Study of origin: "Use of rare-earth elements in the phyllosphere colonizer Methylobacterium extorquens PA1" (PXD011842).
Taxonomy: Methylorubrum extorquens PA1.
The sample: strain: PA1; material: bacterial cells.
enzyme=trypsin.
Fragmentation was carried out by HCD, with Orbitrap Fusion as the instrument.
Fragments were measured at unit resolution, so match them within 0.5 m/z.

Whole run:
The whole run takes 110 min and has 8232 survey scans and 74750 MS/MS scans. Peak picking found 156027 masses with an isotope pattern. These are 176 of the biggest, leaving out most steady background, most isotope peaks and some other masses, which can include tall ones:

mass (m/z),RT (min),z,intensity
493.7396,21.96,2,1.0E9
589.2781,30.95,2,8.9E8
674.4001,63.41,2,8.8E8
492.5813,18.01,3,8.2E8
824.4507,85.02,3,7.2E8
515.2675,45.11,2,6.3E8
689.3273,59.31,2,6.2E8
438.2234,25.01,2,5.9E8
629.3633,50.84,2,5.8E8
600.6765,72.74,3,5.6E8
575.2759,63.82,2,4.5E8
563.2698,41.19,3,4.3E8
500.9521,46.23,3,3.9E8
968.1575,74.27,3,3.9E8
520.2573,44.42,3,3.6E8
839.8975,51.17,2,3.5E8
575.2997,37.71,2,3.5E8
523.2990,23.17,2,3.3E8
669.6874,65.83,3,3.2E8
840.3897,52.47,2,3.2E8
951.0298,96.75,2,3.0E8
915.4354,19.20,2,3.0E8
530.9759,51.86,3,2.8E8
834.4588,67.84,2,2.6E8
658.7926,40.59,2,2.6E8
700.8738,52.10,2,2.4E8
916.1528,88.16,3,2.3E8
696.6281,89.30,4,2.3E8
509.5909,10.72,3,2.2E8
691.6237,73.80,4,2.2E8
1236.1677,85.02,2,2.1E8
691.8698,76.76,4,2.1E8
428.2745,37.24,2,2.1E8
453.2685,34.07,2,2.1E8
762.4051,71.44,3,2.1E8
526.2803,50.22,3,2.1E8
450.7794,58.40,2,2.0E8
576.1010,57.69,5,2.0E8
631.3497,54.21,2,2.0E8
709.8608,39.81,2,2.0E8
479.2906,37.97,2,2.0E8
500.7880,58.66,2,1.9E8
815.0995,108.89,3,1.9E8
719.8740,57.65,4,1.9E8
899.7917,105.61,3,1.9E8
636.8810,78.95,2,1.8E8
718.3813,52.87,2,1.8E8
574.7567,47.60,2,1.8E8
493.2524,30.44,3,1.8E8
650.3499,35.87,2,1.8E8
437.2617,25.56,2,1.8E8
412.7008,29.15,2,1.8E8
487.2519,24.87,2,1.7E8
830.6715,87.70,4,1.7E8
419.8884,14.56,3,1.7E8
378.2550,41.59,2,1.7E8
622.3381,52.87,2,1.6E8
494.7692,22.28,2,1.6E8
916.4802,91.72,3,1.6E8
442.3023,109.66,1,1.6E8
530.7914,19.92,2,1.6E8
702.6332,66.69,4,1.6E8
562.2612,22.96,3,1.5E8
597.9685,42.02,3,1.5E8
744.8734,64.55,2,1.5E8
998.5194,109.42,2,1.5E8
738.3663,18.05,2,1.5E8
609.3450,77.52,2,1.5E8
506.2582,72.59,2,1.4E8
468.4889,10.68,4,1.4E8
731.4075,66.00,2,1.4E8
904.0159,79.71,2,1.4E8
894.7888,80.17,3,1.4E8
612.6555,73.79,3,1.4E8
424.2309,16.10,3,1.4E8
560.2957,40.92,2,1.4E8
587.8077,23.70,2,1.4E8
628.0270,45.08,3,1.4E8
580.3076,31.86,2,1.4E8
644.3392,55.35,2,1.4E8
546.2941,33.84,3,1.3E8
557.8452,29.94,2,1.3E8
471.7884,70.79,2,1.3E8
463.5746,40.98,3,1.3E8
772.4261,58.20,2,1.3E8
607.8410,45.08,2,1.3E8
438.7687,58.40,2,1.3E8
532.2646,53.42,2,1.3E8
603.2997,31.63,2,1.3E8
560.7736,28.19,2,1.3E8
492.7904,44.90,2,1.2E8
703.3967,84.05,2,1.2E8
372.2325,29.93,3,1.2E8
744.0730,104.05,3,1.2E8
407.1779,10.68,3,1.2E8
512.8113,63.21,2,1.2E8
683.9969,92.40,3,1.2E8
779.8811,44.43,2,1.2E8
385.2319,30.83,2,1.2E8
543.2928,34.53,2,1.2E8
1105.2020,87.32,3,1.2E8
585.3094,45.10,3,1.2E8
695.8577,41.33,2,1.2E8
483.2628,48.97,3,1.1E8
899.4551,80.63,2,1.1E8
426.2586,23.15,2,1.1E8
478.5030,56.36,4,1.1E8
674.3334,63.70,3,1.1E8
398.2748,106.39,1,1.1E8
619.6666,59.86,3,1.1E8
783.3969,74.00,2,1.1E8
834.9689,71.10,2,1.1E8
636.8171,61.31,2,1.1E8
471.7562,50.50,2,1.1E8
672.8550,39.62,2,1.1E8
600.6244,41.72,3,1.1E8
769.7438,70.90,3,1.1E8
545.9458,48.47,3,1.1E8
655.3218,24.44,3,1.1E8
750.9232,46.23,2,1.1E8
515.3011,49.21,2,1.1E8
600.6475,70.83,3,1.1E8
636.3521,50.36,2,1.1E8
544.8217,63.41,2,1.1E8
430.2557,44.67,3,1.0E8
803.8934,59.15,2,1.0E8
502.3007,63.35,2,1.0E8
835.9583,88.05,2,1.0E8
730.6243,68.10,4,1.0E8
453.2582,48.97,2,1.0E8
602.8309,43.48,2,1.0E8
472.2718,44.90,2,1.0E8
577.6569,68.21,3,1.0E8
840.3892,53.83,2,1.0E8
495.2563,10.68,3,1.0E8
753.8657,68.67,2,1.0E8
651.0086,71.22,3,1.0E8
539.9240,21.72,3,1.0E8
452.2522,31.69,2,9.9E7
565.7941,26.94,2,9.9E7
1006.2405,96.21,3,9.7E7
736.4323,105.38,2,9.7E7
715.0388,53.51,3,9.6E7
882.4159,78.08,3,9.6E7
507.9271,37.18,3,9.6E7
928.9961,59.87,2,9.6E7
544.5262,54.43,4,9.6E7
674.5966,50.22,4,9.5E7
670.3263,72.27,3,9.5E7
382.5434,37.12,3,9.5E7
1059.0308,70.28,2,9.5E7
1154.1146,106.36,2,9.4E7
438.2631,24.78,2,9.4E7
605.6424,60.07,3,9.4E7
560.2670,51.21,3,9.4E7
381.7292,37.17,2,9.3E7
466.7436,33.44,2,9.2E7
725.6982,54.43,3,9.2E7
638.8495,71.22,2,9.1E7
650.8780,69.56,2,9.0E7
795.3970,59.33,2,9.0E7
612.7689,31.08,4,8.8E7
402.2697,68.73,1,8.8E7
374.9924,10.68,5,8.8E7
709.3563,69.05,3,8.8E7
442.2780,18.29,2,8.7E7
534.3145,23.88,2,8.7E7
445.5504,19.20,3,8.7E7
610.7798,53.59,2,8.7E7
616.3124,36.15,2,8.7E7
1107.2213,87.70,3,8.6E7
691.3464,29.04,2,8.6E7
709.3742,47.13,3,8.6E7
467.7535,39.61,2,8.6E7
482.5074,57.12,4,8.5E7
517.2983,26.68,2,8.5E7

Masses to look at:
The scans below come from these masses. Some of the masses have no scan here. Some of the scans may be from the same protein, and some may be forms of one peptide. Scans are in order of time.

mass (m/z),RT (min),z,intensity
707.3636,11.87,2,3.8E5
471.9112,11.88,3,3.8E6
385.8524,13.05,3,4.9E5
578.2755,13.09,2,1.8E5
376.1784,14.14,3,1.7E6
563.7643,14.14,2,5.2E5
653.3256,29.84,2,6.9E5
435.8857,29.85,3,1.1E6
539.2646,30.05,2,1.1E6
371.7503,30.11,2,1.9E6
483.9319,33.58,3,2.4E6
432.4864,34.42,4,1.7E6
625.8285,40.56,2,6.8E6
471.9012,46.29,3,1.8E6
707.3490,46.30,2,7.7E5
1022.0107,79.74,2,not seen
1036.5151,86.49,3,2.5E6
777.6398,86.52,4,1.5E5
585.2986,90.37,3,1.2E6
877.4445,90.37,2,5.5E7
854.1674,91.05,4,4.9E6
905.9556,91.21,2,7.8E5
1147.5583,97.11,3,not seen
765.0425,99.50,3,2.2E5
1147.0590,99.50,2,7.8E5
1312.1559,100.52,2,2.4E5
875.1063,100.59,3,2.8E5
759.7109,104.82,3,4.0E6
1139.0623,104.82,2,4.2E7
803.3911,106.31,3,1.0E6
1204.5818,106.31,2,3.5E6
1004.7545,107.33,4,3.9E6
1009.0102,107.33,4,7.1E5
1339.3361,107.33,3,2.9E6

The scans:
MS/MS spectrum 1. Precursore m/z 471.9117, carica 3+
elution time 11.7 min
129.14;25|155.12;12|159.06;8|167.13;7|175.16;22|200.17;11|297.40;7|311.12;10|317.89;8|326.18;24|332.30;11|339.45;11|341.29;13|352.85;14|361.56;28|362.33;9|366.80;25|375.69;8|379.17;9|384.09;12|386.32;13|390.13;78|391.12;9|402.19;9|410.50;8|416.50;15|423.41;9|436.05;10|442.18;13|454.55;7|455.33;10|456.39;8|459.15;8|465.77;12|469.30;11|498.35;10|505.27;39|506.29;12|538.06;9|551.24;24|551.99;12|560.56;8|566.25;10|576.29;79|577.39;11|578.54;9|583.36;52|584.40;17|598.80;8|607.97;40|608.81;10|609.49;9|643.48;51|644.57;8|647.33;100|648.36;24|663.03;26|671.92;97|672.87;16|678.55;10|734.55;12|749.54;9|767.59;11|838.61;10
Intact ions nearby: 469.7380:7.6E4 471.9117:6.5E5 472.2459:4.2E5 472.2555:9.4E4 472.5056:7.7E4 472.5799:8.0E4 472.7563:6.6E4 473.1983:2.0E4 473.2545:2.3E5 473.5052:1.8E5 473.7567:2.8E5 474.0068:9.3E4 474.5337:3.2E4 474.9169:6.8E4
Peak annotations: y1 at 175.16; y3 at 390.13; y4 at 505.27; y5 at 576.29; y6 at 647.33; y8++ at 416.50; y10++ at 551.24; y11++ at 607.97; y12++ at 643.48; y13++ at 671.92; b2 at 129.14; b3 at 200.17; b5 at 469.30; b6 at 583.36; b10++ at 455.33; y11-H2O++ at 598.80; y3 isotope at 391.12; y4 isotope at 506.29; y5 isotope at 577.39; b6 isotope at 584.40; y6 isotope at 648.36
Shortlist: {"AGALRNPSAADSQR": 0.99}

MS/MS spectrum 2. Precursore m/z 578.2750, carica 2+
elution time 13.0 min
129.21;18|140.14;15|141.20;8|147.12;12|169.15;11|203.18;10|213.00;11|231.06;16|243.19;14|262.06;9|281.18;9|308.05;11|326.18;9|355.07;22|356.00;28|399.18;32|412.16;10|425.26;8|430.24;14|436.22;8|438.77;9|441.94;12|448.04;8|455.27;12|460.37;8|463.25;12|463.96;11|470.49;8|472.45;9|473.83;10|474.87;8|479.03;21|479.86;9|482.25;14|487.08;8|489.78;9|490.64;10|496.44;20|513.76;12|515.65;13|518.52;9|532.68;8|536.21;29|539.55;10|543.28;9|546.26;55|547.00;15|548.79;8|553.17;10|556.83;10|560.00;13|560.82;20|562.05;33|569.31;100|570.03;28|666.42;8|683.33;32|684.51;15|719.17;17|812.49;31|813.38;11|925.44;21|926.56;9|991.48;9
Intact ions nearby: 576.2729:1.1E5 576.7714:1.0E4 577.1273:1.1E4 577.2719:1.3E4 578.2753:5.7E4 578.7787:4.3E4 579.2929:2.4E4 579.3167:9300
Peak annotations: y1 at 147.12; y2 at 262.06; y3 at 399.18; y4 at 536.21; y5 at 683.33; y6 at 812.49; y7 at 925.44; y7++ at 463.25; y8++ at 513.76; b2 at 231.06; b7++ at 448.04; y5-NH3 at 666.42; b2-H2O at 213.00; b3-H2O at 326.18; b4-H2O at 455.27; b8-H2O at 991.48; a2 at 203.18; parent-H2O++ at 569.31; y5 isotope at 684.51; y6 isotope at 813.38; y7 isotope at 926.56
Shortlist: {"ETLEFHHDK": 0.99}

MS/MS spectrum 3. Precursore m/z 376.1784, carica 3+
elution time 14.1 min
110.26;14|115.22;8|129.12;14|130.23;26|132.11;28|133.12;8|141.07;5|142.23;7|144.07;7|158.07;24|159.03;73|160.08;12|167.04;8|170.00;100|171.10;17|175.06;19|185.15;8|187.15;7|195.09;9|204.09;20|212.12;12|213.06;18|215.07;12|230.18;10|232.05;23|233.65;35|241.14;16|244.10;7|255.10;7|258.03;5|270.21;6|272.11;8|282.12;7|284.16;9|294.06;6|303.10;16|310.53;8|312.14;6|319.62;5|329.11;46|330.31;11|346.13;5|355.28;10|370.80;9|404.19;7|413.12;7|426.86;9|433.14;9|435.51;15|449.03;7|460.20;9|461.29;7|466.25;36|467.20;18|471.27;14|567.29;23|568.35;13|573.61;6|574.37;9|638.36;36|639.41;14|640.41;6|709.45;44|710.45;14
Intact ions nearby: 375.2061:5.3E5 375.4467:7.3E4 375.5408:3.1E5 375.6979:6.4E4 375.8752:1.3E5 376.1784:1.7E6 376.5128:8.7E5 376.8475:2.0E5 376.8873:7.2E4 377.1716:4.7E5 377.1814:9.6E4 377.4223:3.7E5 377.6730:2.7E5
Peak annotations: y1 at 175.06; y3 at 329.11; y4 at 466.25; y4++ at 233.65; y5 at 567.29; y5++ at 284.16; y6 at 638.36; y6++ at 319.62; y7 at 709.45; y7++ at 355.28; y8++ at 435.51; b2 at 258.03; y1-NH3 at 158.07; y2-NH3 at 255.10; y3-NH3 at 312.14; y7-H2O++ at 346.13; a2 at 230.18; immonium W at 159.03; y6 isotope at 639.41; y7 isotope at 710.45
Shortlist: {"WAC[+57.0215]AATHGPR": 0.99}

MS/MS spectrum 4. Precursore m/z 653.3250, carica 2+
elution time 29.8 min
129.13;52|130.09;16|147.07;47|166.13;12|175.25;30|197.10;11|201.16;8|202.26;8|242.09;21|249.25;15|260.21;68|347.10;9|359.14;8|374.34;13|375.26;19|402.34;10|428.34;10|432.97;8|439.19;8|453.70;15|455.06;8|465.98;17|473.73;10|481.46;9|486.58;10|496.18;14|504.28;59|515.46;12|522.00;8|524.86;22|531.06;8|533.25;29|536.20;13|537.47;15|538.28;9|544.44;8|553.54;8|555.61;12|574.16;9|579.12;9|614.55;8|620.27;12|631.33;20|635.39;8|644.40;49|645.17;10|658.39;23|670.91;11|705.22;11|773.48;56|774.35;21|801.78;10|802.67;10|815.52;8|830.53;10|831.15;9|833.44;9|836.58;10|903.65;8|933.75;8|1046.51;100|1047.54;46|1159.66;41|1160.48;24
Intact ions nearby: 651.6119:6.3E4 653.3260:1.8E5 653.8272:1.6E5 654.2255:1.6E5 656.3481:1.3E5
Peak annotations: y1 at 147.07; y2 at 260.21; y5 at 533.25; b4 at 504.28; b6 at 658.39; b7 at 773.48; b8 at 830.53; b10 at 1046.51; b11 at 1159.66; y1-H2O at 129.13; y6-NH3 at 631.33; b3 or y3 at 375.26; parent-H2O++ at 644.40; b7 isotope at 774.35; b10 isotope at 1047.54; b11 isotope at 1160.48
Shortlist: {"ARFEPGN[+0.9840]GTDLK": 0.98}

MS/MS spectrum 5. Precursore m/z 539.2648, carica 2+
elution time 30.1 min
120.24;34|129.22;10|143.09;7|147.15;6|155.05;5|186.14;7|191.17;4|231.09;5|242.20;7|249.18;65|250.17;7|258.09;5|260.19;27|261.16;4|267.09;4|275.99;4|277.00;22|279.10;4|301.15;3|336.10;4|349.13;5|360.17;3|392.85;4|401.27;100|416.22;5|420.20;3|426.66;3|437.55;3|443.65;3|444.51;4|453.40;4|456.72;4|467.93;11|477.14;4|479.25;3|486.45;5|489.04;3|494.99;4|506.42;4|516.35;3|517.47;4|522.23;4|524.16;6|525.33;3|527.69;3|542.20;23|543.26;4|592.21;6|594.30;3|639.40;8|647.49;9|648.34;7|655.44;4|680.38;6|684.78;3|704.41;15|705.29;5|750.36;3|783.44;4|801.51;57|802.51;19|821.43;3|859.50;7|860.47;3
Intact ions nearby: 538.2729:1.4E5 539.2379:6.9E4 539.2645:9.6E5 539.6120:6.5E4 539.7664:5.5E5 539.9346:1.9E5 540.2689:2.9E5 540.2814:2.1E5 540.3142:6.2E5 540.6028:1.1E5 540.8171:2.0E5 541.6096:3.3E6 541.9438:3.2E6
Peak annotations: y1 at 147.15; y2 at 260.19; y6 at 647.49; y7 at 704.41; y8 at 801.51; y8++ at 401.27; b2 at 277.00; y1-H2O at 129.22; y2-H2O at 242.20; y5-NH3 at 516.35; y8-H2O at 783.44; a2 at 249.18; y7 isotope at 705.29; y8 isotope at 802.51
Shortlist: {"FEPGNGTDLK": 0.99}

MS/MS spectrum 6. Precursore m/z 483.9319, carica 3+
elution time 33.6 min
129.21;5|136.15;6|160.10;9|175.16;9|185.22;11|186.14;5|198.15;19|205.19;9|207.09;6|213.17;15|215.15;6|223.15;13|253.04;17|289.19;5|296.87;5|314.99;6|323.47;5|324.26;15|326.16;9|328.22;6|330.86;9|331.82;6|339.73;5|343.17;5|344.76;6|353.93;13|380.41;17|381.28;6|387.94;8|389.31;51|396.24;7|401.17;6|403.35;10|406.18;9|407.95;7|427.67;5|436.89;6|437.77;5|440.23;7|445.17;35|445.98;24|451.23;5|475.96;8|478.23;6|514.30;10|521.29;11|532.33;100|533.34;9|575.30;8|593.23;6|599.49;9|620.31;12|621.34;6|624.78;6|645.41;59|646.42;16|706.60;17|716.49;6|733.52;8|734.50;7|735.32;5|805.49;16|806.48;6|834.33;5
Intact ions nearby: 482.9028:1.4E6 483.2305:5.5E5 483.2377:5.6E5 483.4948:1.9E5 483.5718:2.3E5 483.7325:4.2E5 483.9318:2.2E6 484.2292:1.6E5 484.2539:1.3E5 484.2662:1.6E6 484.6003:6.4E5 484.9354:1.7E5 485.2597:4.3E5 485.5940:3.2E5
Peak annotations: y1 at 175.16; y2 at 289.19; y4 at 445.17; y4++ at 223.15; y5 at 532.33; y6 at 645.41; y6++ at 323.47; y11++ at 599.49; b2 at 253.04; b5 at 593.23; b6++ at 353.93; b7 at 805.49; b7++ at 403.35; y5-H2O at 514.30; b5-H2O at 575.30; y5 isotope at 533.34; y6 isotope at 646.42; b7 isotope at 806.48
Shortlist: {"DHKPDLVLSGVNR": 0.99}

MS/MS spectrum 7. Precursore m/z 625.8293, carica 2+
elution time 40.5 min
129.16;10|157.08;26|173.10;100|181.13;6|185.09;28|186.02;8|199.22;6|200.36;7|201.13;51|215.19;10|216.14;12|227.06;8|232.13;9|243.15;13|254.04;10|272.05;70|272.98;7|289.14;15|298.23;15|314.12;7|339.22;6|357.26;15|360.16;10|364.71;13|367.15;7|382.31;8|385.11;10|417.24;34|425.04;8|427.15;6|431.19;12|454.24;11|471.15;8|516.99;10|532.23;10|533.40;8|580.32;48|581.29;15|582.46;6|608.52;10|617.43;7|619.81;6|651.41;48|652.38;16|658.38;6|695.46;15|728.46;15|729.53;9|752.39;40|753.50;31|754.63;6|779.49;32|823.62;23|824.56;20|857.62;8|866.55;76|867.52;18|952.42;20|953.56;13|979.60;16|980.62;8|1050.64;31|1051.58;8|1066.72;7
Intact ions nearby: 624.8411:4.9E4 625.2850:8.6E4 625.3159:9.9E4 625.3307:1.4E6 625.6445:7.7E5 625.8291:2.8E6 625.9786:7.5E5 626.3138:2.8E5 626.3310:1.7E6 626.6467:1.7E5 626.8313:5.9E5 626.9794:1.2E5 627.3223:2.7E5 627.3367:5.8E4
Peak annotations: y2 at 232.13; y3 at 289.14; y4 at 360.16; y5 at 417.24; y6 at 580.32; y7 at 651.41; y8 at 779.49; y9 at 866.55; y10 at 979.60; y11 at 1050.64; b2 at 201.13; y1-H2O at 157.08; y2-NH3 at 215.19; y11-H2O++ at 516.99; b4-H2O at 367.15; b5-H2O at 454.24; a2 at 173.10; a4 at 357.26; y6 isotope at 581.29; y7 isotope at 652.38; y9 isotope at 867.52; y10 isotope at 980.62; y11 isotope at 1051.58
Shortlist: {"SIALSQAYGAGGR": 0.99}

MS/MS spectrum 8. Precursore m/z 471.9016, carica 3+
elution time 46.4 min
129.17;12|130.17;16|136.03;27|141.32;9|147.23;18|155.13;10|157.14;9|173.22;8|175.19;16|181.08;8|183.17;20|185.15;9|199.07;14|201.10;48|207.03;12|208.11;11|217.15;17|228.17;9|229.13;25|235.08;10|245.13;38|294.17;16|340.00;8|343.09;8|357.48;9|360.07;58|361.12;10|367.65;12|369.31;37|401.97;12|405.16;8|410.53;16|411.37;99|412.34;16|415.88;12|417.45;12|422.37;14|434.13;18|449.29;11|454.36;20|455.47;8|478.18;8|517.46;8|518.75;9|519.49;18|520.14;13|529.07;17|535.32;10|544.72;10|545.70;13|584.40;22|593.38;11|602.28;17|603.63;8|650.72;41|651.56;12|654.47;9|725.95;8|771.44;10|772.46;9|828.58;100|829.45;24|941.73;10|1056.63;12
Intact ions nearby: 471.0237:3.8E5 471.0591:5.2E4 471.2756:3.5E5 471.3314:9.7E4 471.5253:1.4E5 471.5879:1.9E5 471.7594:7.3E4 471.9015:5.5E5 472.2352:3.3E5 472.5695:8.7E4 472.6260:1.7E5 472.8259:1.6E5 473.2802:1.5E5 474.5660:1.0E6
Peak annotations: y1 at 147.23; y2 at 294.17; y3 at 422.37; y6 at 771.44; y7 at 828.58; y8 at 941.73; y9 at 1056.63; y9++ at 529.07; y10++ at 593.38; y11++ at 650.72; b2 at 229.13; y1-H2O at 129.17; y1-NH3 at 130.17; a2 at 201.10; immonium Y at 136.03; y7 isotope at 829.45
Shortlist: {"IDEDLGGYEKFK": 0.99}

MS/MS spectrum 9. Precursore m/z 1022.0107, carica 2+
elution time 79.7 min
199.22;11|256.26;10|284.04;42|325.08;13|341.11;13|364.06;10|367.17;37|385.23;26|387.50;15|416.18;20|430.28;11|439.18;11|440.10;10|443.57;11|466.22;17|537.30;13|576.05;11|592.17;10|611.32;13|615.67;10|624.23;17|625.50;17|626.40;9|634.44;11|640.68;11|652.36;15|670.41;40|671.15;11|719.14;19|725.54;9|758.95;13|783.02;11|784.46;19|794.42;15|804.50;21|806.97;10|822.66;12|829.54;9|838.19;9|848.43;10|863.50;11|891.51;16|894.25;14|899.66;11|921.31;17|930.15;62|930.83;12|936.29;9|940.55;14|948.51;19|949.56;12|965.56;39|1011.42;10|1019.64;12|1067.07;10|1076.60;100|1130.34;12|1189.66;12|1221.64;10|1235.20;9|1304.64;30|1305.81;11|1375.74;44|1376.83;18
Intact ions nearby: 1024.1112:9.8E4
Peak annotations: y6 at 804.50; y7 at 891.51; y8 at 948.51; y9 at 1019.64; y10 at 1076.60; y11 at 1189.66; y12 at 1304.64; y13 at 1375.74; y18++ at 930.15; y19++ at 965.56; b14-H2O at 1221.64; y12 isotope at 1305.81; y13 isotope at 1376.83
Shortlist: {"IAPGETVADIGAGSGYYVFR": 0.99}

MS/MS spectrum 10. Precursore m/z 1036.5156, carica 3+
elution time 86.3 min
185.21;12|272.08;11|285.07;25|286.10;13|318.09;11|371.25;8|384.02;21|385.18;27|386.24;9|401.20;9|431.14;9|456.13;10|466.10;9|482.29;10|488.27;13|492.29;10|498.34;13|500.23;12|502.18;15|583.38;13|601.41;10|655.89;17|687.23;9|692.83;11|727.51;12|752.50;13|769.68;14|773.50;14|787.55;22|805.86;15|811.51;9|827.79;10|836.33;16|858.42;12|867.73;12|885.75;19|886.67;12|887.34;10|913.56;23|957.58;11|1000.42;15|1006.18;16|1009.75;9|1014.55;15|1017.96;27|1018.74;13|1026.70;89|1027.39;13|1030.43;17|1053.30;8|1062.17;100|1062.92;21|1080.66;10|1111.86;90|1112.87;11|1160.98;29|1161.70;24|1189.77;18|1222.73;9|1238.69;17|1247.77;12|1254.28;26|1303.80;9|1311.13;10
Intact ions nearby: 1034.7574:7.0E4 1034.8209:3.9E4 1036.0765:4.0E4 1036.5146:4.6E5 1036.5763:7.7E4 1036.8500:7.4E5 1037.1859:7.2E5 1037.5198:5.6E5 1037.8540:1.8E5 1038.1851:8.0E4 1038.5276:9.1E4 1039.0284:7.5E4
Peak annotations: y3 at 385.18; y4 at 500.23; y6 at 727.51; y9 at 1014.55; y11 at 1238.69; y17++ at 913.56; y19++ at 1026.70; y20++ at 1062.17; y21++ at 1111.86; y22++ at 1160.98; y23++ at 1254.28; y24++ at 1303.80; b2 at 185.21; b3 at 272.08; b5 at 502.18; b6 at 601.41; b24++ at 1247.77; y4-H2O at 482.29; a8 at 858.42; y3 isotope at 386.24
Shortlist: {"ALSDDVWVVAPETDQSGVSHSLSLNDPLR": 0.99}

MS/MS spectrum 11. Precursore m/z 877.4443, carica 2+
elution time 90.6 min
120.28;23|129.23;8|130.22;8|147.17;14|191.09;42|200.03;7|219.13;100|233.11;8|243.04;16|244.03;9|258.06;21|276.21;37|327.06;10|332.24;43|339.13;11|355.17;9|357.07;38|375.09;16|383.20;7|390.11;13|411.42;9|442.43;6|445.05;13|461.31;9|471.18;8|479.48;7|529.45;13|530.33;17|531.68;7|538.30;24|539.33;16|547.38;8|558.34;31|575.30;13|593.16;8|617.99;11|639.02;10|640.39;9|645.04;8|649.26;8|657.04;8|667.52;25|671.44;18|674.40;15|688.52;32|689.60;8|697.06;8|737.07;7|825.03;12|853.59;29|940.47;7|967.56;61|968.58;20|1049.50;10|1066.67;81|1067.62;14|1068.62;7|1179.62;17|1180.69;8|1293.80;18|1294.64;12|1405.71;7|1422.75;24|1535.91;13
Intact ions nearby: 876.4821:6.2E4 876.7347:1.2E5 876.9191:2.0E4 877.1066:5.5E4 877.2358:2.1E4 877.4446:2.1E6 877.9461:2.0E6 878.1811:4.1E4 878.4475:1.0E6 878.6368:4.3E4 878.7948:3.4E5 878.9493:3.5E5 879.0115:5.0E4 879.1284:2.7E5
Peak annotations: y1 at 147.17; y2 at 276.21; y4 at 538.30; y5 at 667.52; y6 at 853.59; y7 at 967.56; y8 at 1066.67; y9 at 1179.62; y10 at 1293.80; y11 at 1422.75; y12 at 1535.91; b2 at 219.13; b3 at 332.24; b4 at 461.31; b5 at 575.30; b6 at 688.52; y1-H2O at 129.23; y5-H2O at 649.26; y8-NH3 at 1049.50; y11-NH3 at 1405.71; b5-NH3 at 558.34; b6-NH3 at 671.44; a2 at 191.09; a5 at 547.38; immonium F at 120.28; b6 isotope at 689.60; y7 isotope at 968.58; y8 isotope at 1067.62; y9 isotope at 1180.69; y10 isotope at 1294.64
Shortlist: {"AFIENLVNWEYVEK": 0.99}

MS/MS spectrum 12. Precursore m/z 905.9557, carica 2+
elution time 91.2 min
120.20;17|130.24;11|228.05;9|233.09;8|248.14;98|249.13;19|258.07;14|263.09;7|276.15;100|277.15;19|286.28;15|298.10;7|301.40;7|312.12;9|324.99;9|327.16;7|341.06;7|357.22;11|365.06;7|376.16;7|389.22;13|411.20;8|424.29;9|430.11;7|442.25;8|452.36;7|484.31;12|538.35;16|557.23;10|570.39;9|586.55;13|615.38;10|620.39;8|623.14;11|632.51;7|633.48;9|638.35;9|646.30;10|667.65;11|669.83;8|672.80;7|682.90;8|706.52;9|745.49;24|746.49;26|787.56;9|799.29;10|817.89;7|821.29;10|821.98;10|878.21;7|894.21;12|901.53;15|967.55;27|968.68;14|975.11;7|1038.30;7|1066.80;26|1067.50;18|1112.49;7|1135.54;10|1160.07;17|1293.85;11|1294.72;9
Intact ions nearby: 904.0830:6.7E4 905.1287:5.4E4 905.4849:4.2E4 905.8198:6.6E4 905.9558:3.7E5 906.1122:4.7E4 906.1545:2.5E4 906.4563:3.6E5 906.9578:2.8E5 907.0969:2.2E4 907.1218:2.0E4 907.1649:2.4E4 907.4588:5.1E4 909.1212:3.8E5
Compared with scan 11, the neutral mass is about 57.02 Da heavier. Recurring here: that scan's y4, y5, y7, y8 and y10. Moved by the same mass: scan 11's b3 to 389.22, b5 to 632.51, b6 to 745.49.
Peak annotations: y4 at 538.35; y5 at 667.65; y7 at 967.55; y7++ at 484.31; y8 at 1066.80; y10 at 1293.85; b3 at 389.22; b5 at 632.51; b6 at 745.49; y1-NH3 at 130.24; y3-H2O at 357.22; b5-NH3 at 615.38; a2 at 248.14; y2 or b2 at 276.15; immonium F at 120.20; y7 isotope at 968.68; y10 isotope at 1294.72
Shortlist: {"[+57.0215]-AFIENLVNWEYVEK": 0.75}

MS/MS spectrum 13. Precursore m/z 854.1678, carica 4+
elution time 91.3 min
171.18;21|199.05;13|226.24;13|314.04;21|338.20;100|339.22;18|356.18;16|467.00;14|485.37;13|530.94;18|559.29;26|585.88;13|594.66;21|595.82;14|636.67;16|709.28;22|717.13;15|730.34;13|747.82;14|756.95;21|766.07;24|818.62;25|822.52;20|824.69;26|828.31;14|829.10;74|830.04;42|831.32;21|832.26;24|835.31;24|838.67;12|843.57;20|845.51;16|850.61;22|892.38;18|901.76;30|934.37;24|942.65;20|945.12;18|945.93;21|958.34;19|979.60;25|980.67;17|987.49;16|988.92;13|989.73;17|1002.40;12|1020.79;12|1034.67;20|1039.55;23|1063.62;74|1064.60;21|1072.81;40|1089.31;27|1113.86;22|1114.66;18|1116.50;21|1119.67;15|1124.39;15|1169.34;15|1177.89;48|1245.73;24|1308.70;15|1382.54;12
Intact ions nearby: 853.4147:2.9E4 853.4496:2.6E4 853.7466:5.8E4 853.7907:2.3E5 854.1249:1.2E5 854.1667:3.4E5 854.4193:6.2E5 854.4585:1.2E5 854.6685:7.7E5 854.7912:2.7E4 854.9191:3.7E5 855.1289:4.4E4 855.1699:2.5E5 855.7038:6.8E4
Peak annotations: y2 at 338.20; y6 at 892.38; y7 at 979.60; y8 at 1116.50; y9 at 1245.73; y11++ at 766.07; y15++ at 958.34; y17+++ at 709.28; y18++ at 1113.86; y20++ at 1177.89; y21+++ at 831.32; y28+++ at 1072.81; b2 at 199.05; b3 at 314.04; b10++ at 530.94; b19++ at 942.65; a2 at 171.18; y14++ or y23+++ at 901.76; y24+++ or b19-NH3++ at 934.37; y7 isotope at 980.67
Shortlist: {"TPN[+0.9840]GENPLVHGATPILGVDVWEHSYYIDYR": 0.75, "TPNGEN[+0.9840]PLVHGATPILGVDVWEHSYYIDYR": 0.05}
The fragments leave the site open.

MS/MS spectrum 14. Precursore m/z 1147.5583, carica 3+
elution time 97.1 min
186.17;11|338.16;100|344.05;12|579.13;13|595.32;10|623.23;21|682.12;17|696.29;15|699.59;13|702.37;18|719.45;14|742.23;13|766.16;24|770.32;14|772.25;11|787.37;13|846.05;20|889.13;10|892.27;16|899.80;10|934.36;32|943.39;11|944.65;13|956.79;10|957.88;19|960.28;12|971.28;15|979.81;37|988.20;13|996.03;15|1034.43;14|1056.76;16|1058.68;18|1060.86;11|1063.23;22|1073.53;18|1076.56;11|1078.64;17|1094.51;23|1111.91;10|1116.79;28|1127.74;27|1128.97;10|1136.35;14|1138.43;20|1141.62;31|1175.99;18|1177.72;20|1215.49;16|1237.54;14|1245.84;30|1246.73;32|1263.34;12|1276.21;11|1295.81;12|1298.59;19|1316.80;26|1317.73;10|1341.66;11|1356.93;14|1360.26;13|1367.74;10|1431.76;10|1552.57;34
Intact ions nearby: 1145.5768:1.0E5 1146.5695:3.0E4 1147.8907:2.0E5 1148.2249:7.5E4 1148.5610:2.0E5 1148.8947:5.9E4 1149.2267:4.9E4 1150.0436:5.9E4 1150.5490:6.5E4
Peak annotations: none
Shortlist: none found

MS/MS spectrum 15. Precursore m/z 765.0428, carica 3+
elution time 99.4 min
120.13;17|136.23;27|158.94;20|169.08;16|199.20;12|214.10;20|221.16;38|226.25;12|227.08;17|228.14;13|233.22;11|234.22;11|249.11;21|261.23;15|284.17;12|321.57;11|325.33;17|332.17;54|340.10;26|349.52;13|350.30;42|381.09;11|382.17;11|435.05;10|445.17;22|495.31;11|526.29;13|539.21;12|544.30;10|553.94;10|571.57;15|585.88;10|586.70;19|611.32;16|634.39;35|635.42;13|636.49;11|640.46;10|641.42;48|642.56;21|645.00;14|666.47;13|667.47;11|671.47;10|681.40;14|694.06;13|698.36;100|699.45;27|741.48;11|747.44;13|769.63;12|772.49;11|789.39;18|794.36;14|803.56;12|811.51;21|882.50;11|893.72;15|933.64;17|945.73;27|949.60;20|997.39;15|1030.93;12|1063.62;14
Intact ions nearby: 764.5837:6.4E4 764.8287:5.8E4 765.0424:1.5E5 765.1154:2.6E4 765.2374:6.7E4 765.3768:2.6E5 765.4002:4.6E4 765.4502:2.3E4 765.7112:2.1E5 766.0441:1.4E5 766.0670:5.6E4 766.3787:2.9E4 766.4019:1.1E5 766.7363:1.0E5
Peak annotations: y2 at 234.22; y4 at 544.30; y5 at 641.42; y6 at 698.36; y7 at 811.51; y8 at 882.50; b3 at 350.30; y4-H2O at 526.29; y6-NH3 at 681.40; b3-H2O at 332.17; b6-H2O at 671.47; a2 at 221.16; immonium F at 120.13; immonium Y at 136.23; y5 isotope at 642.56; y6 isotope at 699.45
Shortlist: {"TFTLPELPYAYDALGPYM[+15.9949]SK": 0.99}

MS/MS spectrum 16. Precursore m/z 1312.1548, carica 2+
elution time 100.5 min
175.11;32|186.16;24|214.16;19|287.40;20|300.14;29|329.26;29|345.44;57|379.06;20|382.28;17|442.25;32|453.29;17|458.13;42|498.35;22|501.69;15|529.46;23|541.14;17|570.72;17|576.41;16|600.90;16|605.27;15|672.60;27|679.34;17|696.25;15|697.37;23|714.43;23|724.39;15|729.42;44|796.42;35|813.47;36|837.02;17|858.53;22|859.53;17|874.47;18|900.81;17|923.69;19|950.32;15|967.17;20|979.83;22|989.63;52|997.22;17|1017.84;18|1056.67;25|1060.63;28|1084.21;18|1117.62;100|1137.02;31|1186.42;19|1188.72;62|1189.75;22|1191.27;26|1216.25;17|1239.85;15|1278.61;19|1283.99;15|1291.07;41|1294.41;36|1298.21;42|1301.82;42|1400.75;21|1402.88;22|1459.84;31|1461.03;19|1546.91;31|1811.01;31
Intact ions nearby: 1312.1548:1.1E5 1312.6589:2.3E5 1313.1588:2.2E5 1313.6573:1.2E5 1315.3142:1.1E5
Peak annotations: y1 at 175.11; y3 at 345.44; y6 at 672.60; y7 at 729.42; y8 at 858.53; y9 at 989.63; y10 at 1060.63; y11 at 1117.62; y12 at 1188.72; y13 at 1301.82; y14 at 1402.88; y15 at 1459.84; y16 at 1546.91; y18 at 1811.01; y25++ at 1283.99; b2 at 186.16; b3 at 300.14; b7 at 714.43; b8 at 813.47; b4-NH3 at 382.28; b5-NH3 at 453.29; b7-H2O at 696.25; b7-NH3 at 697.37; b8-NH3 at 796.42; a5 at 442.25; y12 isotope at 1189.75; y15 isotope at 1461.03
Shortlist: {"GQNVAEDVTYSGTIAGAMEGTILGIR": 0.99}

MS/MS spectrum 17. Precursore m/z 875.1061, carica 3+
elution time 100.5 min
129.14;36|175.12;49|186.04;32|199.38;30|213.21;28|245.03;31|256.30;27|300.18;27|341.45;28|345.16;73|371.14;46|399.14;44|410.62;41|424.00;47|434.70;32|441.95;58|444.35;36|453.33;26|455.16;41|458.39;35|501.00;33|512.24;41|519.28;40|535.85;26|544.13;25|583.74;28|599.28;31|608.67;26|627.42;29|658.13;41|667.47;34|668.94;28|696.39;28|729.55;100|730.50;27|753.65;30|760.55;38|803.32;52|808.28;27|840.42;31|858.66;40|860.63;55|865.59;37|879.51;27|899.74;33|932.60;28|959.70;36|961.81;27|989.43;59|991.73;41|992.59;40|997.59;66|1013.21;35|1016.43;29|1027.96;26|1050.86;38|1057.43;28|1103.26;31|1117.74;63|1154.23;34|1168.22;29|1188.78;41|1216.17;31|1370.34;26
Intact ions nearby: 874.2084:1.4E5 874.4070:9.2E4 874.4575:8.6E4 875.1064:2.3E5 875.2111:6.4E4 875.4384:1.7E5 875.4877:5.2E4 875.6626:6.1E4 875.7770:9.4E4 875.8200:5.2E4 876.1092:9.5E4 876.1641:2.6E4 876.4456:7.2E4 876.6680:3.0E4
The same neutral mass as scan 16, at another charge and at about the same time. Recurring here: that scan's b3, y1, y3, y7, y8, y9, y11 and y12.
Peak annotations: y1 at 175.12; y3 at 345.16; y4 at 458.39; y7 at 729.55; y8 at 858.66; y9 at 989.43; y11 at 1117.74; y12 at 1188.78; y20++ at 1013.21; b2 at 186.04; b3 at 300.18; b4 at 399.14; b6 at 599.28; b5-NH3 at 453.33; b7-H2O at 696.39; b25-H2O++ at 1216.17
Shortlist: {"GQNVAEDVTYSGTIAGAMEGTILGIR": 0.99}

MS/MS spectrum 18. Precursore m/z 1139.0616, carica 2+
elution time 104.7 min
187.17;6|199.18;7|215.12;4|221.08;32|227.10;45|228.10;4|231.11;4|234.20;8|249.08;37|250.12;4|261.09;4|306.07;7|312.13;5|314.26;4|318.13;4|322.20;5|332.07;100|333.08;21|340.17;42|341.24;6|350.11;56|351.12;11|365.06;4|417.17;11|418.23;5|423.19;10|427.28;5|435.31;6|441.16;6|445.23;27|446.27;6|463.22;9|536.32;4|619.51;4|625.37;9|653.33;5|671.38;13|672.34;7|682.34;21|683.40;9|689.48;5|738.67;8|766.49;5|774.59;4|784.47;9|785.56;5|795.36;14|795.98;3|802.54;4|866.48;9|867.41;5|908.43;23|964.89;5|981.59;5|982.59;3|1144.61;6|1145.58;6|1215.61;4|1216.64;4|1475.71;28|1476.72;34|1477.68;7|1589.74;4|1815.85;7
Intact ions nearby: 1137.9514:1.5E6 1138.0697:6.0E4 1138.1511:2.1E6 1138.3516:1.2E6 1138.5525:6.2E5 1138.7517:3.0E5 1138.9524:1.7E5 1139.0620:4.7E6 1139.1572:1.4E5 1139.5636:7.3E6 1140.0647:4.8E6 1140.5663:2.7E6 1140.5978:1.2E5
Against scan 15, this peptide measures about 16.00 Da lighter. The peaks in common include that scan's b3 and y2. Moved by the same mass: scan 15's y5 to 625.37, y6 to 682.34, y7 to 795.36, y8 to 866.48.
Peak annotations: y2 at 234.20; y3 at 365.06; y5 at 625.37; y6 at 682.34; y7 at 795.36; y8 at 866.48; y9 at 981.59; y10 at 1144.61; y11 at 1215.61; y13 at 1475.71; y13++ at 738.67; y16++ at 908.43; b2 at 249.08; b3 at 350.11; b4 at 463.22; b6 at 689.48; b7 at 802.54; b2-H2O at 231.11; b3-H2O at 332.07; b4-H2O at 445.23; b6-H2O at 671.38; b7-H2O at 784.47; a2 at 221.08; a3 at 322.20; a4 at 435.31; a7 at 774.59; b3 isotope at 351.12; y6 isotope at 683.40; b7-H2O isotope at 785.56; y8 isotope at 867.41; y9 isotope at 982.59
Shortlist: {"TFTLPELPYAYDALGPYMSK": 0.99}

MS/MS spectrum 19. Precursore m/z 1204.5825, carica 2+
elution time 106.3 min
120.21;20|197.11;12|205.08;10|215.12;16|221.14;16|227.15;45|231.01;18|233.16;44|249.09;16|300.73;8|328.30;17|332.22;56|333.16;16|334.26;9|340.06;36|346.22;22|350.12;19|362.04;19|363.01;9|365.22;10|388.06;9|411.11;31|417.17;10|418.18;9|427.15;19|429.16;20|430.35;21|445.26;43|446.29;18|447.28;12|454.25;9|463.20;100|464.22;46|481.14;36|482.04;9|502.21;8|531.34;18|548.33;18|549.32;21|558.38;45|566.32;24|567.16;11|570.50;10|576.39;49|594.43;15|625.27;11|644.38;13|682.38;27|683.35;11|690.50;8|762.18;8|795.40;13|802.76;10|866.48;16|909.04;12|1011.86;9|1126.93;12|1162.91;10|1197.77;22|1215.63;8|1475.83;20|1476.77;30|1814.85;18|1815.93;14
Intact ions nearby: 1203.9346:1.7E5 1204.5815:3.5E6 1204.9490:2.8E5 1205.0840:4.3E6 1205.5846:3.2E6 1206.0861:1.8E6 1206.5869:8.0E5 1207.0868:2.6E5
Compared with scan 18, the neutral mass is about 131.04 Da heavier. Recurring here: that scan's y3, y5, y6, y7, y8, y11 and y13. Shifted by that mass: that scan's b3 to 481.14 (b4 here), b4 to 594.43 (b5 here).
Peak annotations: y3 at 365.22; y5 at 625.27; y6 at 682.38; y7 at 795.40; y8 at 866.48; y11 at 1215.63; y13 at 1475.83; y16 at 1814.85; b2 at 233.16; b4 at 481.14; b5 at 594.43; b2-H2O at 215.12; b3-H2O at 362.04; b4-H2O at 463.20; b5-H2O at 576.39; a2 at 205.08; a5 at 566.32; immonium F at 120.21; b4 isotope at 482.04; y6 isotope at 683.35; y16 isotope at 1815.93
Shortlist: {"MTFTLPELPYAYDALGPYMSK": 0.99}

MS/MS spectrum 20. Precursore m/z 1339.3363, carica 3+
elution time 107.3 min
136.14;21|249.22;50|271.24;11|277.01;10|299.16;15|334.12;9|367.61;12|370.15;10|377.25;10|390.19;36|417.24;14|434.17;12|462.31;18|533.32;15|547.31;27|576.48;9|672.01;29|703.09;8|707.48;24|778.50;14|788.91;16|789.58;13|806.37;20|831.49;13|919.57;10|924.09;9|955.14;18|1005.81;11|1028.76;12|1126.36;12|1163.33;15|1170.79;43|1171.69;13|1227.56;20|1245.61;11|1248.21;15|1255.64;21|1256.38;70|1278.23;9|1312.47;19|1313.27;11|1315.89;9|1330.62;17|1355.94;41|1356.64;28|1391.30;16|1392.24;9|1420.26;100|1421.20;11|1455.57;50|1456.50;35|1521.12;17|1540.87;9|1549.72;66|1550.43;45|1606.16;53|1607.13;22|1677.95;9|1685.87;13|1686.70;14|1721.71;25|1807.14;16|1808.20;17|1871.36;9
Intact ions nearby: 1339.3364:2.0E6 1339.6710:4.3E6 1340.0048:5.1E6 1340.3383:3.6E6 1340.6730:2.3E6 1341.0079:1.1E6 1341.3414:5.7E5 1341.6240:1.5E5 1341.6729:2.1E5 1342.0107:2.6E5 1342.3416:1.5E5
Against scan 1, this peptide measures about 2602.27 Da heavier. Recurring here: that scan's y3, y5 and y13++.
Peak annotations: y3 at 390.19; y5 at 576.48; y7++ at 367.61; y8 at 831.49; y13++ at 672.01; y14++ at 707.48; y15++ at 788.91; y18++ at 955.14; y19++ at 1028.76; y22++ at 1170.79; y23++ at 1227.56; y24++ at 1255.64; y25++ at 1312.47; y26++ at 1355.94; y27++ at 1391.30; y29++ at 1455.57; y30++ at 1521.12; y31++ at 1549.72; y32++ at 1606.16; y34++ at 1721.71; b2 at 277.01; b3 at 334.12; b5 at 462.31; b8 at 806.37; b9 at 919.57; a2 at 249.22; a4 at 377.25; a5 at 434.17; a6 at 547.31; immonium Y at 136.14
Shortlist: {"YIGAGLAC[+57.0215]LGMAGASIGLGNLFGQFYAGALRNPSAADSQR": 0.99}

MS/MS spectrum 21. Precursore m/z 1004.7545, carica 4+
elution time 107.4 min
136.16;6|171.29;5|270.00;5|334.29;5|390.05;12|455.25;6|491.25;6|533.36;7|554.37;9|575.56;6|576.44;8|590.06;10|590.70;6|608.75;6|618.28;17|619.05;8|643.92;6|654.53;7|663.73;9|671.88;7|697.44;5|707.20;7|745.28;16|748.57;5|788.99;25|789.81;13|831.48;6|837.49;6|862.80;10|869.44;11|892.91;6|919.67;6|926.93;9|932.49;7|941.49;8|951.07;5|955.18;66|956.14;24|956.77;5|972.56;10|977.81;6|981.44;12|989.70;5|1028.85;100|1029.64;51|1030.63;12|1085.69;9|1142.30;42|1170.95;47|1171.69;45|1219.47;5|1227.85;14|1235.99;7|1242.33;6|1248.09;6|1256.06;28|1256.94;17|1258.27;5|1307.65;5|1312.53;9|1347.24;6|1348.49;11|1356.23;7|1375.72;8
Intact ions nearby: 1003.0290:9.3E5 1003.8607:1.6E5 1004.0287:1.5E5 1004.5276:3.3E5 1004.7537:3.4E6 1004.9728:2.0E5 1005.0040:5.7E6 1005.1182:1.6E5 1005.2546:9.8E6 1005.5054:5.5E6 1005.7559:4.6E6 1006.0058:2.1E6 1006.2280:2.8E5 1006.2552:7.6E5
Same neutral mass as scan 20, at another charge and at about the same time. The peaks in common include that scan's y8, y13++, y15++, y18++, y19++, y22++, y24++ and y25++.
Peak annotations: y3 at 390.05; y5 at 576.44; y8 at 831.48; y13++ at 671.88; y15++ at 788.99; y16++ at 862.80; y17++ at 926.93; y18++ at 955.18; y19++ at 1028.85; y21++ at 1142.30; y22++ at 1170.95; y24++ at 1256.06; y25++ at 1312.53; b3 at 334.29; b9 at 919.67; b11++ at 554.37; b12++ at 590.06; b21++ at 981.44; b15-H2O at 1375.72; a7 or b13++ at 618.28
Shortlist: {"YIGAGLAC[+57.0215]LGMAGASIGLGNLFGQFYAGALRNPSAADSQR": 0.90}

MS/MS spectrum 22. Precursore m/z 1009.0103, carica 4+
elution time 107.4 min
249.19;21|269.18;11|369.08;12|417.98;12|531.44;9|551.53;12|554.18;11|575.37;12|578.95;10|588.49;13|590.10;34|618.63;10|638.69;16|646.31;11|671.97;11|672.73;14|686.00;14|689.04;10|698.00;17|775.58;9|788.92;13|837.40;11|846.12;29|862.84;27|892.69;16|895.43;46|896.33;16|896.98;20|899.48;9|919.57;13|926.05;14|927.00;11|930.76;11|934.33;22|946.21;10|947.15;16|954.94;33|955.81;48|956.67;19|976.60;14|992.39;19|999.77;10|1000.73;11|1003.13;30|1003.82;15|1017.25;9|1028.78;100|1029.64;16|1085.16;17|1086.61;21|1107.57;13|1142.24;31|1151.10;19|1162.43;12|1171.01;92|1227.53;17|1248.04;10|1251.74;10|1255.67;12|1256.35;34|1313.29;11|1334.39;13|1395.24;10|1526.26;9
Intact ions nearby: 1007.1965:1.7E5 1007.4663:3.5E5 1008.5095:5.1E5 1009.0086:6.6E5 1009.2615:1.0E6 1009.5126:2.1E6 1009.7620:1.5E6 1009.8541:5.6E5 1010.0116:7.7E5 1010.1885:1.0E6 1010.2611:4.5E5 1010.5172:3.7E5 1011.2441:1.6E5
Peak annotations: y10++ at 551.53; y13++ at 671.97; y15++ at 788.92; y18++ at 954.94; y19++ at 1028.78; y20++ at 1085.16; y21++ at 1142.24; y22++ at 1171.01; y24++ at 1255.67; y28+++ at 947.15; b6 at 575.37; b7 at 646.31; b9 at 919.57; b10 at 976.60; b13 at 1251.74; a2 at 249.19
Shortlist: {"YIGAGLAC[+57.0215]LGM[+15.9949]AGASIGLGNLFGQFYAGALRNPSAADSQR with an M+1 precursor": 0.65, "YIGAGLAC[+57.0215]LGM[+15.9949]AGASIGLGNLFGQFYAGALRN[+0.9840]PSAADSQR": 0.10, "YIGAGLAC[+57.0215]LGM[+15.9949]AGASIGLGN[+0.9840]LFGQFYAGALRNPSAADSQR": 0.10}
The extra dalton could be deamidation or an isotope peak.

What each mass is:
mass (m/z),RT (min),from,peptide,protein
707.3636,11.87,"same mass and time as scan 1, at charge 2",AGALRNPSAADSQR,atpE
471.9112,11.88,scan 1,AGALRNPSAADSQR,atpE
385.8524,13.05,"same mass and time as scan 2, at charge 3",ETLEFHHDK,sodB
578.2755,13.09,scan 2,ETLEFHHDK,sodB
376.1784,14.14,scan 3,WAC[+57.0215]AATHGPR,surE
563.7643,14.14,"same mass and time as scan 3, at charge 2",WAC[+57.0215]AATHGPR,surE
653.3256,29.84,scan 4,ARFEPGN[+0.9840]GTDLK,surE
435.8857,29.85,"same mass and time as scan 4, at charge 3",ARFEPGN[+0.9840]GTDLK,surE
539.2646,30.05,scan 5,FEPGNGTDLK,surE
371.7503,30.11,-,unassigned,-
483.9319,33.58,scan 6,DHKPDLVLSGVNR,surE
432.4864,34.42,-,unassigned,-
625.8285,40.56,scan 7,SIALSQAYGAGGR,surE
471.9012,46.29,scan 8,IDEDLGGYEKFK,sodB
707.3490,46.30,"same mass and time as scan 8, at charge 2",IDEDLGGYEKFK,sodB
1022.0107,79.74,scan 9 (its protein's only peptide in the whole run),IAPGETVADIGAGSGYYVFR,Methyltransferase domain-containing protein (A0AAX3WH73) (rests on one peptide)
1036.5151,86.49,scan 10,ALSDDVWVVAPETDQSGVSHSLSLNDPLR,surE
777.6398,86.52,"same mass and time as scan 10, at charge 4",ALSDDVWVVAPETDQSGVSHSLSLNDPLR,surE
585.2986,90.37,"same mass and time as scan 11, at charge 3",AFIENLVNWEYVEK,sodB
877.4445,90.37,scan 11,AFIENLVNWEYVEK,sodB
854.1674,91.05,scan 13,TPN[+0.9840]GENPLVHGATPILGVDVWEHSYYIDYR (uncertain),"sodB, if the peptide is right"
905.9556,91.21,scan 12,[+57.0215]-AFIENLVNWEYVEK (uncertain),"sodB, if the peptide is right"
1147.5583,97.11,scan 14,unassigned,-
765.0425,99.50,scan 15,TFTLPELPYAYDALGPYM[+15.9949]SK,sodB
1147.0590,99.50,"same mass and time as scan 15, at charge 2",TFTLPELPYAYDALGPYM[+15.9949]SK,sodB
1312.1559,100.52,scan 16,GQNVAEDVTYSGTIAGAMEGTILGIR,surE
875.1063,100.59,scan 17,GQNVAEDVTYSGTIAGAMEGTILGIR,surE
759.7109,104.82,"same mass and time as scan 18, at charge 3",TFTLPELPYAYDALGPYMSK,sodB
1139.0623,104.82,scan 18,TFTLPELPYAYDALGPYMSK,sodB
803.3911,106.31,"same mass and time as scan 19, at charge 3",MTFTLPELPYAYDALGPYMSK,sodB
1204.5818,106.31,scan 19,MTFTLPELPYAYDALGPYMSK,sodB
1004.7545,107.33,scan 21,YIGAGLAC[+57.0215]LGMAGASIGLGNLFGQFYAGALRNPSAADSQR,atpE
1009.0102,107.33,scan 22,YIGAGLAC[+57.0215]LGM[+15.9949]AGASIGLGNLFGQFYAGALRNPSAADSQR with an M+1 precursor (uncertain),atpE
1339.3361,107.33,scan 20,YIGAGLAC[+57.0215]LGMAGASIGLGNLFGQFYAGALRNPSAADSQR,atpE

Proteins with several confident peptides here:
- Scans 1, 20, 21 and 22: 2 peptides of ATP synthase subunit c (atpE, A0A1S1P6E5, Methylorubrum extorquens). These scans cover residues 8-47 of its 75 residues.
- Scans 2, 8, 11, 15, 18 and 19: 5 peptides of Superoxide dismutase (sodB, A0A1S1P2J3, Methylorubrum extorquens). These scans cover residues 1-30, 100-111 and 179-192 of its 199 residues. Scans 12 and 13 may belong here too.
- Scans 3, 4, 5, 6, 7, 10, 16 and 17: 7 peptides of 5'-nucleotidase SurE (surE, A9VY48, Methylorubrum extorquens). These scans cover residues 25-53, 82-133, 138-147 and 212-223 of its 254 residues.